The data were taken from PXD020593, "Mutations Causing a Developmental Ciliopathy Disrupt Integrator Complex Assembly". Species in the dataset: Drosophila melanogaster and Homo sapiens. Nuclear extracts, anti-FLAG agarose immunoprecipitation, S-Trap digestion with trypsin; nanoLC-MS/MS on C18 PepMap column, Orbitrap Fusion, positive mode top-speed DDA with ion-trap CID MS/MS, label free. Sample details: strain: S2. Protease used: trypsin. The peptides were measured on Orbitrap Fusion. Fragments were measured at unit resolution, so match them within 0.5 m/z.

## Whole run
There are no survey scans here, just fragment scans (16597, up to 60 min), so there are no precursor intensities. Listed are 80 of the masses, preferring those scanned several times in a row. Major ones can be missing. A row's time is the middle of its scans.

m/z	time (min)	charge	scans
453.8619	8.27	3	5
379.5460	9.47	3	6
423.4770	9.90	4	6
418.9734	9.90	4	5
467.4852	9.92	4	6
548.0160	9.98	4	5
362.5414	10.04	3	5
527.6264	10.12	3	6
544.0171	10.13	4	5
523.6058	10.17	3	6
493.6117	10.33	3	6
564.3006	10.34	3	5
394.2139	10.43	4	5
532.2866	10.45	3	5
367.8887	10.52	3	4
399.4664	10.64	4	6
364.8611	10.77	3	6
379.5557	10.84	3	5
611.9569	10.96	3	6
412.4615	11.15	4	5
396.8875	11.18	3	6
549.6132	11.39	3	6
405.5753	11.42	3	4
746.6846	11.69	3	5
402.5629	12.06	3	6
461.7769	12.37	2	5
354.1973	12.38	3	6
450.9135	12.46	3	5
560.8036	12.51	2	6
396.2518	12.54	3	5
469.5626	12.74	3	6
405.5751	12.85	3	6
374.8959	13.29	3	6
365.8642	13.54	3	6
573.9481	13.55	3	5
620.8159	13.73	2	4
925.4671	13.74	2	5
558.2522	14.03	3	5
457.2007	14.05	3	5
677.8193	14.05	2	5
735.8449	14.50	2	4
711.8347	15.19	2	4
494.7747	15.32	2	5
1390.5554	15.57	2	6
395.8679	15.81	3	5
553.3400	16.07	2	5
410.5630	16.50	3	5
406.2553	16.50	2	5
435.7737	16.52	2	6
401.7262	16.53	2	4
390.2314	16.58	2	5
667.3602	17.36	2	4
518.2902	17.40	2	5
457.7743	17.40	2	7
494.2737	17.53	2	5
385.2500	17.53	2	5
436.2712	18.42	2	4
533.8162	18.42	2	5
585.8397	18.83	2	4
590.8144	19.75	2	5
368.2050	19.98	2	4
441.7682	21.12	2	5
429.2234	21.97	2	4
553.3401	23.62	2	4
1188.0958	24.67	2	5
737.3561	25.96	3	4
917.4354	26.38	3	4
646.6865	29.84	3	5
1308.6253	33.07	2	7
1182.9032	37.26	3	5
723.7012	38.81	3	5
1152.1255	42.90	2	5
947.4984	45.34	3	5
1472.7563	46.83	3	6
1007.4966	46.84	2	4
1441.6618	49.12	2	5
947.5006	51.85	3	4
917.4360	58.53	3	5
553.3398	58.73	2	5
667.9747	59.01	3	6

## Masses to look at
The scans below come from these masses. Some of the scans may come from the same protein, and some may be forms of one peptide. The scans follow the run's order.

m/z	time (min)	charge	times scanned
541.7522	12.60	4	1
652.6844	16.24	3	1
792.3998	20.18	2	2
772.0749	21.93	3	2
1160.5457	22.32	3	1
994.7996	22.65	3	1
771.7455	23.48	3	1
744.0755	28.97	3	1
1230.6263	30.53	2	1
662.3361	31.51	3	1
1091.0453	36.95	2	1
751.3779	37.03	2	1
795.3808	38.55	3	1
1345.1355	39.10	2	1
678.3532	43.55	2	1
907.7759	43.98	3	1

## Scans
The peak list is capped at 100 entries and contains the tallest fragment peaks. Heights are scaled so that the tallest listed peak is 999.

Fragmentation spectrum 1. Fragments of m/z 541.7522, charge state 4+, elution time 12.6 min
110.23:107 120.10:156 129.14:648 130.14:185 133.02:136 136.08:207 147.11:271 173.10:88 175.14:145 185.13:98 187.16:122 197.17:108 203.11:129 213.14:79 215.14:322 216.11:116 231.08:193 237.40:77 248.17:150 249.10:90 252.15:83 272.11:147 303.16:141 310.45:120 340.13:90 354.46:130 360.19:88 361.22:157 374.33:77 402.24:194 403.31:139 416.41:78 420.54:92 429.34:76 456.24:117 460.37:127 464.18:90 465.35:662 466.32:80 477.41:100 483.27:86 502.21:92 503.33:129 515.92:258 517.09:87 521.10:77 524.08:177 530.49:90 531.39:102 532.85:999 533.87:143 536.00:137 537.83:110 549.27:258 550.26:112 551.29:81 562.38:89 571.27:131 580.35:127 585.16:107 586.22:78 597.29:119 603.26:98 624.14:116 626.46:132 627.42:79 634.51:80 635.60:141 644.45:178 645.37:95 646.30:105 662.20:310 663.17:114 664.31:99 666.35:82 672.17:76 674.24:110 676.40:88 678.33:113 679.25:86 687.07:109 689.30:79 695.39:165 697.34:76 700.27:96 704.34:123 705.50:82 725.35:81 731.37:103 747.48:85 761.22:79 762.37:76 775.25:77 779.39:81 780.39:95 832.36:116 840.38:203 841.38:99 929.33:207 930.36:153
Possible identities:
- SKSDEDITEETPADDKVER (confidence 99%)
Protein: 26S proteasome non-ATPase regulatory subunit 1 (Rpn2, Q9V3P6)
Ion assignments: y1 at 175.14, b3 at 303.16, y8(2+) at 465.35, b9(2+) at 503.33, y9(2+) at 515.92, y4 at 531.39, y10(2+) at 580.35, y5 at 646.30, b6 at 662.20, b6 M+1 at 663.17, y12(2+) at 695.39, y6 at 761.22, b7 at 775.25, y7 at 832.36, y8 at 929.33, y8 M+1 at 930.36

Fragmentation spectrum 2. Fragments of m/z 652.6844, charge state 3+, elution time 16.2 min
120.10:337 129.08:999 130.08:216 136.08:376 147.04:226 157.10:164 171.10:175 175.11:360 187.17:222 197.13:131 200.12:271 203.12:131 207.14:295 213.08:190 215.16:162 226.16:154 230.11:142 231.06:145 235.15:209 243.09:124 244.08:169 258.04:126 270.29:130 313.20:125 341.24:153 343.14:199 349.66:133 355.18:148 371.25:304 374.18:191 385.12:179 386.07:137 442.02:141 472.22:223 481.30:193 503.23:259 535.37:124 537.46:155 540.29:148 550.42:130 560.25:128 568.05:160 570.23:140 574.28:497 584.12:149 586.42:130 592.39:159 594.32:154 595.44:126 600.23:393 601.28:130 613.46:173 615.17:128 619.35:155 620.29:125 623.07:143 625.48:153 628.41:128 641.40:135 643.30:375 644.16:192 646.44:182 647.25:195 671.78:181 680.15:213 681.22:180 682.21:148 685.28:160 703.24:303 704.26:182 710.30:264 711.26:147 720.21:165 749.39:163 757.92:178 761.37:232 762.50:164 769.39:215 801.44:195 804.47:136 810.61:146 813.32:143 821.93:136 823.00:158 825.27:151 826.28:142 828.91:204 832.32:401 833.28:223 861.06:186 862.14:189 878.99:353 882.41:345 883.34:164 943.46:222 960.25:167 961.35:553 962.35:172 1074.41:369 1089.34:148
Possible identities:
- AKLEQQALLEEEAEAKR (confidence 99%)
Protein: Eukaryotic translation initiation factor 3 subunit J (eIF3j, Q7K550)
Ion assignments: b3(2+) or y1-H2O at 157.10, y1 at 175.11, b2 at 200.12, b3 at 313.20, b6(2+) at 349.66, y3 at 374.18, b7(2+) at 385.12, y8(2+) at 481.30, y4 at 503.23, b5 at 570.23, y5 at 574.28, y10(2+) at 594.32, y6 at 703.24, y6 M+1 at 704.26, y13(2+) at 757.92, b7 at 769.39, y7 at 832.32, y7 M+1 at 833.28, y15(2+) at 878.99, b8 at 882.41, b8 M+1 at 883.34, y8 at 961.35, y8 M+1 at 962.35, y9 at 1074.41

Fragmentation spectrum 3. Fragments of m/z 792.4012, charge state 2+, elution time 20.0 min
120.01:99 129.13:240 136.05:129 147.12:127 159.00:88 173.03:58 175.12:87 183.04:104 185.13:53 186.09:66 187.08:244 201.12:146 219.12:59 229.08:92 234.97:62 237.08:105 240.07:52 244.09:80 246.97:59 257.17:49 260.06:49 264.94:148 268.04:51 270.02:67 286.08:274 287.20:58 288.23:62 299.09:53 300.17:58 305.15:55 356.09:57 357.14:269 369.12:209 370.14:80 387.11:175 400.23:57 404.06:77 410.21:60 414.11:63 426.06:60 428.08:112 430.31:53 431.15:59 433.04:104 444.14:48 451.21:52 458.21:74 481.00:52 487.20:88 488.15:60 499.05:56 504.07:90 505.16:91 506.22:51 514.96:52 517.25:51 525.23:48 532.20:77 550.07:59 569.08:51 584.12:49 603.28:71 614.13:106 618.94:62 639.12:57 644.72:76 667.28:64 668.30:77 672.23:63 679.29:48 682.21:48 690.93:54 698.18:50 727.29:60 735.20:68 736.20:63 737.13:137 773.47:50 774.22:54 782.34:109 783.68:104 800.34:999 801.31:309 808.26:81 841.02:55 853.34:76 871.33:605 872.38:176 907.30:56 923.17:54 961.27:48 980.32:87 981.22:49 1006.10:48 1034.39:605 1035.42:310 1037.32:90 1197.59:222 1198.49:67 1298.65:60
Possible identities:
- GEVTYYAPGSTTPLK (confidence 99%)
Protein: Toutatis, isoform E (tou, A8DYA3)
Ion assignments: y1-H2O at 129.13, immonium Y at 136.05, y1 at 147.12, a2 at 159.00, b2 at 187.08, y2 at 260.06, b3-H2O at 268.04, b3 at 286.08, y3 at 357.14, b4-H2O at 369.12, b4 at 387.11, y4 at 458.21, b5-H2O at 532.20, y8-H2O at 782.34, y8 at 800.34, y8 M+1 at 801.31, y9 at 871.33, y9 M+1 at 872.38, y10 at 1034.39, y10 M+1 at 1035.42, y11 at 1197.59, y11 M+1 at 1198.49, y12 at 1298.65

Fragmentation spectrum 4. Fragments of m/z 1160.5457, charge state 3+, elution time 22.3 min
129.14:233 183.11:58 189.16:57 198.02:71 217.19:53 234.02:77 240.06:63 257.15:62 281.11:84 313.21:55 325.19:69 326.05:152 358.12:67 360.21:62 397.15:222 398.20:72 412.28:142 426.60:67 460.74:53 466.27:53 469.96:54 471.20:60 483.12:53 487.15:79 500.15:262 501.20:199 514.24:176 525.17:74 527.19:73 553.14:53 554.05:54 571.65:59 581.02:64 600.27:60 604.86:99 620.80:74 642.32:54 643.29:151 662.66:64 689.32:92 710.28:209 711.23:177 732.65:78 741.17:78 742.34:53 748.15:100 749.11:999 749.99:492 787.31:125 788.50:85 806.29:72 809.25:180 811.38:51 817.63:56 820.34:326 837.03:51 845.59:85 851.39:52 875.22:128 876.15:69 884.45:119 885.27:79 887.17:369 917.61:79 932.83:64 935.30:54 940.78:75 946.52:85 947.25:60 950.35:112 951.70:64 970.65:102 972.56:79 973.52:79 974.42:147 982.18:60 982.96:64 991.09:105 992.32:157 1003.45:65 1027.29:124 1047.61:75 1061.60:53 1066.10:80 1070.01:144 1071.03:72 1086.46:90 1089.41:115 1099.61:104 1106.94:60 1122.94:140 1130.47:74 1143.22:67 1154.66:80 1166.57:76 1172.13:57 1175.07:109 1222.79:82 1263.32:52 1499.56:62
Possible identities: no peptide assigned

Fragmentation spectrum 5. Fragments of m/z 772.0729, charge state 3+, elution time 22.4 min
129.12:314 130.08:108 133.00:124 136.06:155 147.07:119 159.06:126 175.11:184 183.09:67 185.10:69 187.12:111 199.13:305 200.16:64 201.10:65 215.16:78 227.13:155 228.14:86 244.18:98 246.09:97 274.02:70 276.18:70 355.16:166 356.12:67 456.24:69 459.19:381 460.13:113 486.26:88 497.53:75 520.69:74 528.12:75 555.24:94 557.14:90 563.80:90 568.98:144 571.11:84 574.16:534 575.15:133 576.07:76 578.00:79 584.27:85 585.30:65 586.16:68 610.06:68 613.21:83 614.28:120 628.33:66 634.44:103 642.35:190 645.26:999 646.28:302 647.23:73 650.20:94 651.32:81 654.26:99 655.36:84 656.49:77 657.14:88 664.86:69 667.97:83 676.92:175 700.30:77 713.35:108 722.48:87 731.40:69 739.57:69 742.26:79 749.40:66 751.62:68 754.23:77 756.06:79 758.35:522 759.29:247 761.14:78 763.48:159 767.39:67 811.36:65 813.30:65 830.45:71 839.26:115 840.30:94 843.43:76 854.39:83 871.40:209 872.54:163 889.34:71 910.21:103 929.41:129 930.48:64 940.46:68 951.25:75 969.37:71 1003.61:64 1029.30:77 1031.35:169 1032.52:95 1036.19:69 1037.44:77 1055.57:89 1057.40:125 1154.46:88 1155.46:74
Possible identities:
- IIQSEKPTASVEC[Carbamidomethyl]LIAN[Deamidated]GVQR (confidence 95%)
Protein: Large proline-rich protein BAG6 (clone 2.45, B7Z0D3)
Ion assignments: y1 at 175.11, a2 at 199.13, b2 at 227.13, b3 at 355.16, y4 at 459.19, y4 M+1 at 460.13, b11-H2O(2+) at 568.98, y5 at 574.16, y5 M+1 at 575.15, b11(2+) at 578.00, y6-NH3 at 628.33, b12(2+) at 642.35, y6 at 645.26, y6 M+1 at 646.28, y18(3+) at 654.26, b13-H2O(2+) at 713.35, b13(2+) at 722.48, y7 at 758.35, y7 M+1 at 759.29, y8-NH3 at 854.39, y8 at 871.40, a9 at 940.46, y9 at 1031.35, y9 M+1 at 1032.52, b10 at 1055.57, b11 at 1154.46, b11 M+1 at 1155.46

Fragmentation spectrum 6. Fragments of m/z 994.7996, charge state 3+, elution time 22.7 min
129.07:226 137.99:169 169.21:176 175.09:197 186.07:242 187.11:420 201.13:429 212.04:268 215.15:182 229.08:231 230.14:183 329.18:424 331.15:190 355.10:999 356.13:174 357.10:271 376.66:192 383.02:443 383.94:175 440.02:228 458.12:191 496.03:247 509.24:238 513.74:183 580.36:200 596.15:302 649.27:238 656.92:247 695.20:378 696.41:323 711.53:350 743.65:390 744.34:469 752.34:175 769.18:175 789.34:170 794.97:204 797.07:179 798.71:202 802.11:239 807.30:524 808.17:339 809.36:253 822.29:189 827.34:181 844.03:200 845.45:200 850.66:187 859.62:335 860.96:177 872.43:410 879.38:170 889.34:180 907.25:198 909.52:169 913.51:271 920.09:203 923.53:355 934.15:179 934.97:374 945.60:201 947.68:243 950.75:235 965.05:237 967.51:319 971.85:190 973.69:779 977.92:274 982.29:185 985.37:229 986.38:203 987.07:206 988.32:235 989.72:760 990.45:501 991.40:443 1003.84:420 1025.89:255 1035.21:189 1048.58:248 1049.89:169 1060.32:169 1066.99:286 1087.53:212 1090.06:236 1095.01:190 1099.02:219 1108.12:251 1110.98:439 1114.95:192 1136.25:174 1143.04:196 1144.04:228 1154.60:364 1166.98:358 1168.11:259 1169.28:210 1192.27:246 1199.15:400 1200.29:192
Possible identities:
- DLQTQAEQSNRPQPPFSDAYISGM[Oxidation]SAK (confidence 99%)
Protein: Large proline-rich protein BAG6 (clone 2.45, B7Z0D3)
Ion assignments: y1-H2O at 129.07, a2 at 201.13, b2 at 229.08, a3 at 329.18, b3 at 357.10, b4 at 458.12, y5 at 509.24, y6 at 596.15, y13(2+) at 695.20, y14(2+) at 744.34, y8 at 872.43, y19(2+) at 1035.21, y20(2+) at 1099.02, y22(2+) at 1199.15

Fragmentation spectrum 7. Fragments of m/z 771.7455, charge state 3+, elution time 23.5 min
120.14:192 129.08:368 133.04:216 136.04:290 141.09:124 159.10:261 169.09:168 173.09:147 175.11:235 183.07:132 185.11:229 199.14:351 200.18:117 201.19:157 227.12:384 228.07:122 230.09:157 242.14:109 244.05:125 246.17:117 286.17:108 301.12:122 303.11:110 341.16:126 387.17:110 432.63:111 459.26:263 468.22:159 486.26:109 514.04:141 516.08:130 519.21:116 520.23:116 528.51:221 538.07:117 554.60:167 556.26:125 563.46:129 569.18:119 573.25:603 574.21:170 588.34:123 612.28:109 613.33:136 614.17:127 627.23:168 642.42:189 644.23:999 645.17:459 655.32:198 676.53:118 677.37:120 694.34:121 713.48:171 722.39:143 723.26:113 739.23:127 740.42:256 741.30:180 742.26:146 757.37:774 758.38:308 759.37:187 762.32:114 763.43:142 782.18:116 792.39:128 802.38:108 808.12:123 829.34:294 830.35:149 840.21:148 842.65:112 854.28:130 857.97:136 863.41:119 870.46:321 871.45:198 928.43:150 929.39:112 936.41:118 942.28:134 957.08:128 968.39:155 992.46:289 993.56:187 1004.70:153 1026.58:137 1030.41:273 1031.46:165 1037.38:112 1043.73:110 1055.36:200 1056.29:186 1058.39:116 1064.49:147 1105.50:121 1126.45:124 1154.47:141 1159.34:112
Relative to scan 5, the neutral mass is about 0.98 Da lighter. Recurring here: scan 5's b2, b12(2+), b13(2+), y1 and y4.
Possible identities:
- IIQSEKPTASVEC[Carbamidomethyl]LIANGVQR (confidence 99%)
Protein: Large proline-rich protein BAG6 (clone 2.45, B7Z0D3)
Ion assignments: y1 at 175.11, a2 at 199.14, b2 at 227.12, y2 at 303.11, y4 at 459.26, b10(2+) at 528.51, y5-NH3 at 556.26, y5 at 573.25, y5 M+1 at 574.21, y6-NH3 at 627.23, b12(2+) at 642.42, y6 at 644.23, y6 M+1 at 645.17, b13(2+) at 722.39, y7 at 757.37, y7 M+1 at 758.38, y15(2+) at 808.12, y8 at 870.46, y8 M+1 at 871.45, y17(2+) at 936.41, y9 at 1030.41, y9 M+1 at 1031.46

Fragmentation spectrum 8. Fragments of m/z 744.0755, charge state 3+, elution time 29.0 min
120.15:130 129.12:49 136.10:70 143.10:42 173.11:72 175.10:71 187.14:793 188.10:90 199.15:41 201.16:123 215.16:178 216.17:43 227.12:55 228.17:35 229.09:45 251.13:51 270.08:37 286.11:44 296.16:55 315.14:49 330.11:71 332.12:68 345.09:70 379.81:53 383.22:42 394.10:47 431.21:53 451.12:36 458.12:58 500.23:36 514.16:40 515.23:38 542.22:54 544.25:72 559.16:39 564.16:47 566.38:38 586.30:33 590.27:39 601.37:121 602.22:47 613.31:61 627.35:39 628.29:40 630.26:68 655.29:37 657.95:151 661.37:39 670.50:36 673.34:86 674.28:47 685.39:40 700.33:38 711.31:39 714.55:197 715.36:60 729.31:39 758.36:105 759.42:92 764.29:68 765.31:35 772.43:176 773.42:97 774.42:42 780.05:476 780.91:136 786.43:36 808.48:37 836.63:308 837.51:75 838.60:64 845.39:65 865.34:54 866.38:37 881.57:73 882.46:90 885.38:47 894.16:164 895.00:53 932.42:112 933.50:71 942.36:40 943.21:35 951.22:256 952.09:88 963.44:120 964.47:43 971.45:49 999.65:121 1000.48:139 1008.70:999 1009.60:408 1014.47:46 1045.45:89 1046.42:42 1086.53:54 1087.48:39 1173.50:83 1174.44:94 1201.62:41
Possible identities:
- MAAAGVTAKAGGGTSAAAASLIRAR (confidence 90%)
Protein: Uncharacterized protein FLJ37310 (Q8N1X5, Homo sapiens)
Ion assignments: b4 at 345.09, y5 at 628.29, b8-H2O at 655.29, b8 at 673.34, b8 M+1 at 674.28, b19(2+) at 758.36, y7 at 786.43, y10 at 999.65, y11 at 1086.53, y11 M+1 at 1087.48

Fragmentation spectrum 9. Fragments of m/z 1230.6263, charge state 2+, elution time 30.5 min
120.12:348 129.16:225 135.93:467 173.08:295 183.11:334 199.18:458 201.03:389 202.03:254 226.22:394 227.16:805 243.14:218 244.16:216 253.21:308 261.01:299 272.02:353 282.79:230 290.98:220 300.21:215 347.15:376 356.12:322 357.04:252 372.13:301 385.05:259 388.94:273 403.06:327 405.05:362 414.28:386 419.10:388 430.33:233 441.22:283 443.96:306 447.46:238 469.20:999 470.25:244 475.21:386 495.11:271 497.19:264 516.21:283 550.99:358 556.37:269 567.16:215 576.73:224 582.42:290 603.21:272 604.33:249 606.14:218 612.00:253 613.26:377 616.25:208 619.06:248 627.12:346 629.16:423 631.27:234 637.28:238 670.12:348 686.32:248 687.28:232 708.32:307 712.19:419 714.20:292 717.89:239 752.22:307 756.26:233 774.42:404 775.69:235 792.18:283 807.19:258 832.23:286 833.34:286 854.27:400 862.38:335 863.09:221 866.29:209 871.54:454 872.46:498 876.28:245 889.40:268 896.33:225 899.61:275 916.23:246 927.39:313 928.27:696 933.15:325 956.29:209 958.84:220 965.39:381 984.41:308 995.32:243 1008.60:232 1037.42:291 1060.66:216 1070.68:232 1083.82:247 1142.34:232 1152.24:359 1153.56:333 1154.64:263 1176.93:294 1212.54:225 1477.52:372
Possible identities:
- LIIELC[Carbamidomethyl]NGAPAGVDSAQFEQSLK (confidence 99%)
Protein: Large proline-rich protein BAG6 (clone 2.45, B7Z0D3)
Ion assignments: immonium F at 120.12, a2 at 199.18, b2 at 227.16, y3 at 347.15, a4 at 441.22, b4 at 469.20, b4 M+1 at 470.25, y4 at 475.21, b5 at 582.42, y15(2+) at 774.42, b8-NH3 at 896.33, b9 at 984.41, y9 at 1037.42

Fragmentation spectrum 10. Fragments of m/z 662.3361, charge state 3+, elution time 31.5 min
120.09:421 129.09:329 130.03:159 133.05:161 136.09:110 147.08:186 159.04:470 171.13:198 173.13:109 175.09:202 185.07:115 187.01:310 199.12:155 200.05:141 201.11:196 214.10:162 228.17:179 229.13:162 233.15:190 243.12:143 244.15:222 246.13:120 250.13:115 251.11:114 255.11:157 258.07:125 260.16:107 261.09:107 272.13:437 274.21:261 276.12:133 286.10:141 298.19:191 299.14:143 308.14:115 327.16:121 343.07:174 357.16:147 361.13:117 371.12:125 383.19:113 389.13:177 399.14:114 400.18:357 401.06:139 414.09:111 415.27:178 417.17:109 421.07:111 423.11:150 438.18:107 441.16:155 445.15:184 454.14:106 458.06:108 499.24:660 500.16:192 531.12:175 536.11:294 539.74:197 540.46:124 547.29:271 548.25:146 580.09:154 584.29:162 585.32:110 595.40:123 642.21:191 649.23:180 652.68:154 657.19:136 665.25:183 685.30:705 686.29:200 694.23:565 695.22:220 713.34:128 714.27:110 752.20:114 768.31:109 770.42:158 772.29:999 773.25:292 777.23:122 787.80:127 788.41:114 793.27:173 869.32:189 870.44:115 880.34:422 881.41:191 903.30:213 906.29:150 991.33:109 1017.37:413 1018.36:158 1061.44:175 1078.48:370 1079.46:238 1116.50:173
Possible identities:
- GEIDQVAGVVNMSWVQPR (confidence 99%)
Protein: 26S proteasome non-ATPase regulatory subunit 13 (Rpn9, Q7KMP8)
Ion assignments: immonium W at 159.04, y1 at 175.09, b2 at 187.01, y2-NH3 at 255.11, y2 at 272.13, y3-NH3 at 383.19, y3 at 400.18, y4 at 499.24, y4 M+1 at 500.16, b6 at 642.21, y5 at 685.30, y5 M+1 at 686.29, y6 at 772.29, y6 M+1 at 773.25, b9 at 869.32, b9 M+1 at 870.44, y7 at 903.30, y8 at 1017.37, y8 M+1 at 1018.36, y9 at 1116.50

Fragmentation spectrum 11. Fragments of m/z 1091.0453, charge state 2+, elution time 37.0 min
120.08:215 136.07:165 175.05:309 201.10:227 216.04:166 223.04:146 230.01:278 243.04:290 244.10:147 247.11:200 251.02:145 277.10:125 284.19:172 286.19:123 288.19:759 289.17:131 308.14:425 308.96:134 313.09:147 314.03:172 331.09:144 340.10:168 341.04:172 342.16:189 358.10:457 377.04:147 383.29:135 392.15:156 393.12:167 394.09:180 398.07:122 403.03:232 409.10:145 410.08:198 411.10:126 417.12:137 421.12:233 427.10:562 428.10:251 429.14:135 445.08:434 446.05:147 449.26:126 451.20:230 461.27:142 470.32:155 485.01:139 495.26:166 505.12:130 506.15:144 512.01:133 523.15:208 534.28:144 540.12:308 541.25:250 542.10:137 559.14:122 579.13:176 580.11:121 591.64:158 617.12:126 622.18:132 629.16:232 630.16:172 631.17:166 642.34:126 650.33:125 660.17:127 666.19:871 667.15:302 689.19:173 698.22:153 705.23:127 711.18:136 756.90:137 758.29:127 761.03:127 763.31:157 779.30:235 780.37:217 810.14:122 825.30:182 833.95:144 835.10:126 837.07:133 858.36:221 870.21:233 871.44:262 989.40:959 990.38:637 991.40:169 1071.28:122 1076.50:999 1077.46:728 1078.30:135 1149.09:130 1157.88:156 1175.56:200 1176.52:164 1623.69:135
Possible identities:
- DNQSLFGDEVSPLLSQYIR (confidence 99%)
Protein: Negative elongation factor B (NELF-B, Q9Y113)
Ion assignments: immonium F at 120.08, immonium Y at 136.07, y1 at 175.05, b2 at 230.01, y2 at 288.19, b3-H2O at 340.10, b3-NH3 at 341.04, b3 at 358.10, a4 at 417.12, b4-H2O at 427.10, b4 at 445.08, b4 M+1 at 446.05, y3 at 451.20, b5-H2O at 540.12, y5 at 666.19, y5 M+1 at 667.15, b6 at 705.23, y6 at 779.30, y8 at 989.40, y8 M+1 at 990.38, y9 at 1076.50, y9 M+1 at 1077.46, y10 at 1175.56, y10 M+1 at 1176.52, y14 at 1623.69

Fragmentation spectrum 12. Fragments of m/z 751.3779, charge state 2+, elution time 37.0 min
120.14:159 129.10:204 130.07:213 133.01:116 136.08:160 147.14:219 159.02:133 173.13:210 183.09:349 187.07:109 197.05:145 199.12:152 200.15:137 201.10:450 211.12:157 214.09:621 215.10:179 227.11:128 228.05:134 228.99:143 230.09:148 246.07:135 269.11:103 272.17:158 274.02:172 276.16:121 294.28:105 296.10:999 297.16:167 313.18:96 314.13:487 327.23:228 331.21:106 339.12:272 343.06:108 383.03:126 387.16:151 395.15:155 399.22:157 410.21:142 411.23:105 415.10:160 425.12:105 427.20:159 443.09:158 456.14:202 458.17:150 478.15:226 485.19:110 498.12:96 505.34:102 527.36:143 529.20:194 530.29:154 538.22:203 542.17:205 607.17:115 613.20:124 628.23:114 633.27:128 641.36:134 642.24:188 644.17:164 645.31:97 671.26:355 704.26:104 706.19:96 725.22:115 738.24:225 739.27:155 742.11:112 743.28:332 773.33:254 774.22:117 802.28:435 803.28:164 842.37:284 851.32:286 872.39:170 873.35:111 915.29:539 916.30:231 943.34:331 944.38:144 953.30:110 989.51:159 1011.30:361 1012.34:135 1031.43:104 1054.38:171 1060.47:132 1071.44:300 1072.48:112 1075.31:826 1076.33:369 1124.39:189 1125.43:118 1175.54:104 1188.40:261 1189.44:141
Possible identities:
- ISLLC[Carbamidomethyl]LMEM[Oxidation]TFK (confidence 99%)
Protein: 26S proteasome non-ATPase regulatory subunit 13 (Rpn9, Q7KMP8)
Ion assignments: immonium F at 120.14, y1-H2O at 129.10, y1-NH3 at 130.07, y1 at 147.14, a2 at 173.13, b2-H2O at 183.09, b2 at 201.10, y2-H2O at 276.16, y2 at 294.28, b3-H2O at 296.10, b3 at 314.13, y3 at 395.15, a4 at 399.22, b4 at 427.20, y4 at 542.17, y5 at 671.26, p-NH3(2+) at 743.28, y6 at 802.28, y6 M+1 at 803.28, y7 at 915.29, y7 M+1 at 916.30, y8 at 1075.31, y8 M+1 at 1076.33, y9 at 1188.40, y9 M+1 at 1189.44

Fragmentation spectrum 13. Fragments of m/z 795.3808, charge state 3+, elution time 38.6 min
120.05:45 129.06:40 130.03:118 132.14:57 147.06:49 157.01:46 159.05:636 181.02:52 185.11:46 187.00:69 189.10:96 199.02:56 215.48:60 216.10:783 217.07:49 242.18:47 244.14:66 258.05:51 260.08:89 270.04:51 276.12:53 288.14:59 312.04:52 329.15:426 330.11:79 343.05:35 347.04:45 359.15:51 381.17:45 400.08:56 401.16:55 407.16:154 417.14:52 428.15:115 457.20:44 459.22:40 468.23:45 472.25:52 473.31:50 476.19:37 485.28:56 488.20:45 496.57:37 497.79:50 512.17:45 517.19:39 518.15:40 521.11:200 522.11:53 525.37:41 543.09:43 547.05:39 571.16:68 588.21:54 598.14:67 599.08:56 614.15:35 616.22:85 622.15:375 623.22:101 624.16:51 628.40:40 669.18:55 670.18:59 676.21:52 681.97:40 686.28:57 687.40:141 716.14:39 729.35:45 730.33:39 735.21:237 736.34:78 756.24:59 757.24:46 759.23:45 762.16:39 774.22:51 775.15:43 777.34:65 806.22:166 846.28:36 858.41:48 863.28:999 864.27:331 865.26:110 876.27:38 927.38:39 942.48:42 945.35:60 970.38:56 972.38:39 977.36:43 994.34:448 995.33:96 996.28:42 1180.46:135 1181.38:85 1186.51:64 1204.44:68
Possible identities:
- SQIVGMASTLDTWMGAITNMEK (confidence 99%)
Protein: 26S proteasome non-ATPase regulatory subunit 13 (Rpn9, Q7KMP8)
Ion assignments: y1-NH3 at 130.03, y1 at 147.06, immonium W at 159.05, b2 at 216.10, y2 at 276.12, b3 at 329.15, y3 at 407.16, b4 at 428.15, b5 at 485.28, y4 at 521.11, y4 M+1 at 522.11, b6 at 616.22, y5 at 622.15, y5 M+1 at 623.22, b7 at 687.40, y6 at 735.21, y6 M+1 at 736.34, b8 at 774.22, y7 at 806.22, y8 at 863.28, y8 M+1 at 864.27, y9 at 994.34, y9 M+1 at 995.33, y10 at 1180.46, y10 M+1 at 1181.38, b12 at 1204.44

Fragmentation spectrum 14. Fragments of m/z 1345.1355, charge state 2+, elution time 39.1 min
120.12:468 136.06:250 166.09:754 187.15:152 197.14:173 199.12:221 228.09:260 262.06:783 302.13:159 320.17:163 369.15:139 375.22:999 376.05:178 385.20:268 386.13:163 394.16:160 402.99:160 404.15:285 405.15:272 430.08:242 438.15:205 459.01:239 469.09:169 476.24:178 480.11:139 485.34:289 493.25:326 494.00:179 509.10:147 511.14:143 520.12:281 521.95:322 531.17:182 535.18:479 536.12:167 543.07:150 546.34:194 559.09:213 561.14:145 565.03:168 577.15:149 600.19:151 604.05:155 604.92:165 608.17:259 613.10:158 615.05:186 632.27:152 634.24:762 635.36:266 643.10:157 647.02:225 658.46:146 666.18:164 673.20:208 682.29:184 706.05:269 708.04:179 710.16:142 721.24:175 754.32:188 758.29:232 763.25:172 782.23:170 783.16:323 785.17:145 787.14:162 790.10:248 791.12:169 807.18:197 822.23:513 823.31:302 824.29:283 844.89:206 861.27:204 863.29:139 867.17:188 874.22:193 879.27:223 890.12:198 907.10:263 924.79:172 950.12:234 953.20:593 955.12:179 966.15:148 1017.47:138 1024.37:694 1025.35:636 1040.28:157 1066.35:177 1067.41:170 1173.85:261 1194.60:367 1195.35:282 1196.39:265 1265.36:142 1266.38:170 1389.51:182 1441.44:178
Possible identities:
- FNLYQDDAVTGEAAGIAMGMVMLGSK (confidence 99%)
Protein: 26S proteasome non-ATPase regulatory subunit 1 (Rpn2, Q9V3P6)
Ion assignments: immonium Y at 136.06, b2 at 262.06, b3 at 375.22, b3 M+1 at 376.05, y4 at 404.15, b4-H2O at 520.12, y5 at 535.18, y5 M+1 at 536.12, y6 at 634.24, y6 M+1 at 635.36, b5 at 666.18, b6-H2O at 763.25, y8 at 822.23, y8 M+1 at 823.31, b7-NH3 at 879.27, y9 at 953.20, y10 at 1024.37, b9 at 1066.35, y12 at 1194.60

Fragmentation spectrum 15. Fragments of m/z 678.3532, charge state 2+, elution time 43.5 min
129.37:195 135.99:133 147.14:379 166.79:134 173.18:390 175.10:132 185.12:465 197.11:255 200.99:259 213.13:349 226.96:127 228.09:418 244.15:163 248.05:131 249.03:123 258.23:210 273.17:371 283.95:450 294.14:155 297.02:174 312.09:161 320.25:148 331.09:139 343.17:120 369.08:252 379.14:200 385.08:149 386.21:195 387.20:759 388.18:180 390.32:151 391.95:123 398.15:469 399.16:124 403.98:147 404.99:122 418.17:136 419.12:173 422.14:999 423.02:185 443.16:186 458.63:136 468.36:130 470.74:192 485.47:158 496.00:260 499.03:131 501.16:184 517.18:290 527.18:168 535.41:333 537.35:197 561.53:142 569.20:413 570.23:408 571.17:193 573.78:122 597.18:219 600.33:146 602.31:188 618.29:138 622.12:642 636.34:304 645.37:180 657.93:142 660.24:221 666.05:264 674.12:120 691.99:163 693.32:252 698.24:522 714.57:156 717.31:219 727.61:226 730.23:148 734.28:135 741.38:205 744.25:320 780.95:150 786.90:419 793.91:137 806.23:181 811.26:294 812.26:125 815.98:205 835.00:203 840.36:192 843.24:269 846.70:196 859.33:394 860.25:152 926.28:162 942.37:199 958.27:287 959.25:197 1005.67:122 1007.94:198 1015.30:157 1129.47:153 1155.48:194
Possible identities:
- [Acetyl]-ALNGFLEFFQK (confidence 99%)
Protein: MOB kinase activator-like 3 (Mob3, Q9VL13)
Ion assignments: y1 at 147.14, b2 at 226.96, b4 at 398.15, b4 M+1 at 399.16, y3 at 422.14, y3 M+1 at 423.02, b5-H2O at 527.18, y4 at 569.20, y10(2+) at 622.12, y5 at 698.24, y6 at 811.26, y6 M+1 at 812.26, y7 at 958.27, y7 M+1 at 959.25, y8 at 1015.30, y9 at 1129.47

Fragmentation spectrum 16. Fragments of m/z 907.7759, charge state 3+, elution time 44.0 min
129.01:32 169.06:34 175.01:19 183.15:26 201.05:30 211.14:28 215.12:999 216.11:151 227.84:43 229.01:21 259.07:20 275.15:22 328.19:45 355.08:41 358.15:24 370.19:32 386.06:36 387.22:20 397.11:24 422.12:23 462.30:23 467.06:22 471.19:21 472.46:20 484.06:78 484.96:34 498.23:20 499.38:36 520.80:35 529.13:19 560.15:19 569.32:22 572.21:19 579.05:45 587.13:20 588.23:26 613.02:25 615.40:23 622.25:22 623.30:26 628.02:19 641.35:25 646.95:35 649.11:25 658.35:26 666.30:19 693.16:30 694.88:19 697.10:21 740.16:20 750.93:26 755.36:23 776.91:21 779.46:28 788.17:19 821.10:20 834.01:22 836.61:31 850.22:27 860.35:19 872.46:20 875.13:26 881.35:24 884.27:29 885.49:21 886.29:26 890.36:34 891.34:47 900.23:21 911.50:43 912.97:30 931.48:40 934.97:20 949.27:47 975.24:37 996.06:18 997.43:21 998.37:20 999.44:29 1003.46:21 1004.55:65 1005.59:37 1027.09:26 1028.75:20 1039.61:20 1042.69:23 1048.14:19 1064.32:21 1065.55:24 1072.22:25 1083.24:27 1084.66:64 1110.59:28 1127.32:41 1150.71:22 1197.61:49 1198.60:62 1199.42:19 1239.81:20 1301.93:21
Possible identities:
- [Gln->pyro-Glu]-QNEEYKDLYDEVKEELSALNIPV (confidence 99%)
Protein: H/ACA ribonucleoprotein complex subunit 2 (NHP2, Q9V3U2)
Ion assignments: y2 at 215.12, y3 at 328.19, b3 at 355.08, b4-NH3 at 467.06, b4 at 484.06, b4 M+1 at 484.96, b7 at 890.36, b8 at 1003.46, b20(2+) at 1197.61

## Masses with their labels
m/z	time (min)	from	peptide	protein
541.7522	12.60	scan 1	SKSDEDITEETPADDKVER	Rpn2
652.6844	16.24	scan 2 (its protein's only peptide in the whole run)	AKLEQQALLEEEAEAKR	eIF3j (rests on one peptide)
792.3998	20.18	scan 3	GEVTYYAPGSTTPLK	tou
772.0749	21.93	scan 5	IIQSEKPTASVEC[Carbamidomethyl]LIAN[Deamidated]GVQR	clone 2.45
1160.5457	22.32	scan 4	no label	-
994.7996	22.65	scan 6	DLQTQAEQSNRPQPPFSDAYISGM[Oxidation]SAK	clone 2.45
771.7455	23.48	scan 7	IIQSEKPTASVEC[Carbamidomethyl]LIANGVQR	clone 2.45
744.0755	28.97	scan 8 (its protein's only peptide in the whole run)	MAAAGVTAKAGGGTSAAAASLIRAR	Uncharacterized protein FLJ37310 (Q8N1X5) (rests on one peptide)
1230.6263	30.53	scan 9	LIIELC[Carbamidomethyl]NGAPAGVDSAQFEQSLK	clone 2.45
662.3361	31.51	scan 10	GEIDQVAGVVNMSWVQPR	Rpn9
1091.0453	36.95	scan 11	DNQSLFGDEVSPLLSQYIR	NELF-B
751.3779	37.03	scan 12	ISLLC[Carbamidomethyl]LMEM[Oxidation]TFK	Rpn9
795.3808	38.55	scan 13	SQIVGMASTLDTWMGAITNMEK	Rpn9
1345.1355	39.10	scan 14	FNLYQDDAVTGEAAGIAMGMVMLGSK	Rpn2
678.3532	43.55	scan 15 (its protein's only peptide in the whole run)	[Acetyl]-ALNGFLEFFQK	Mob3 (rests on one peptide)
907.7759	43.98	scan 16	[Gln->pyro-Glu]-QNEEYKDLYDEVKEELSALNIPV	NHP2

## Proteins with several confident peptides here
- Scans 1 and 14: 2 peptides of 26S proteasome non-ATPase regulatory subunit 1 (Rpn2, Q9V3P6). These scans cover residues 303-321 and 514-539 of its 1020 residues.
- Scans 5, 6, 7 and 9: 3 peptides of Large proline-rich protein BAG6 (clone 2.45, B7Z0D3). These scans cover residues 1047-1069, 1224-1250 and 1254-1274 of its 1346 residues.
- Scans 10, 12 and 13: 3 peptides of 26S proteasome non-ATPase regulatory subunit 13 (Rpn9, Q7KMP8). These scans cover residues 277-288, 327-344 and 349-370 of its 382 residues.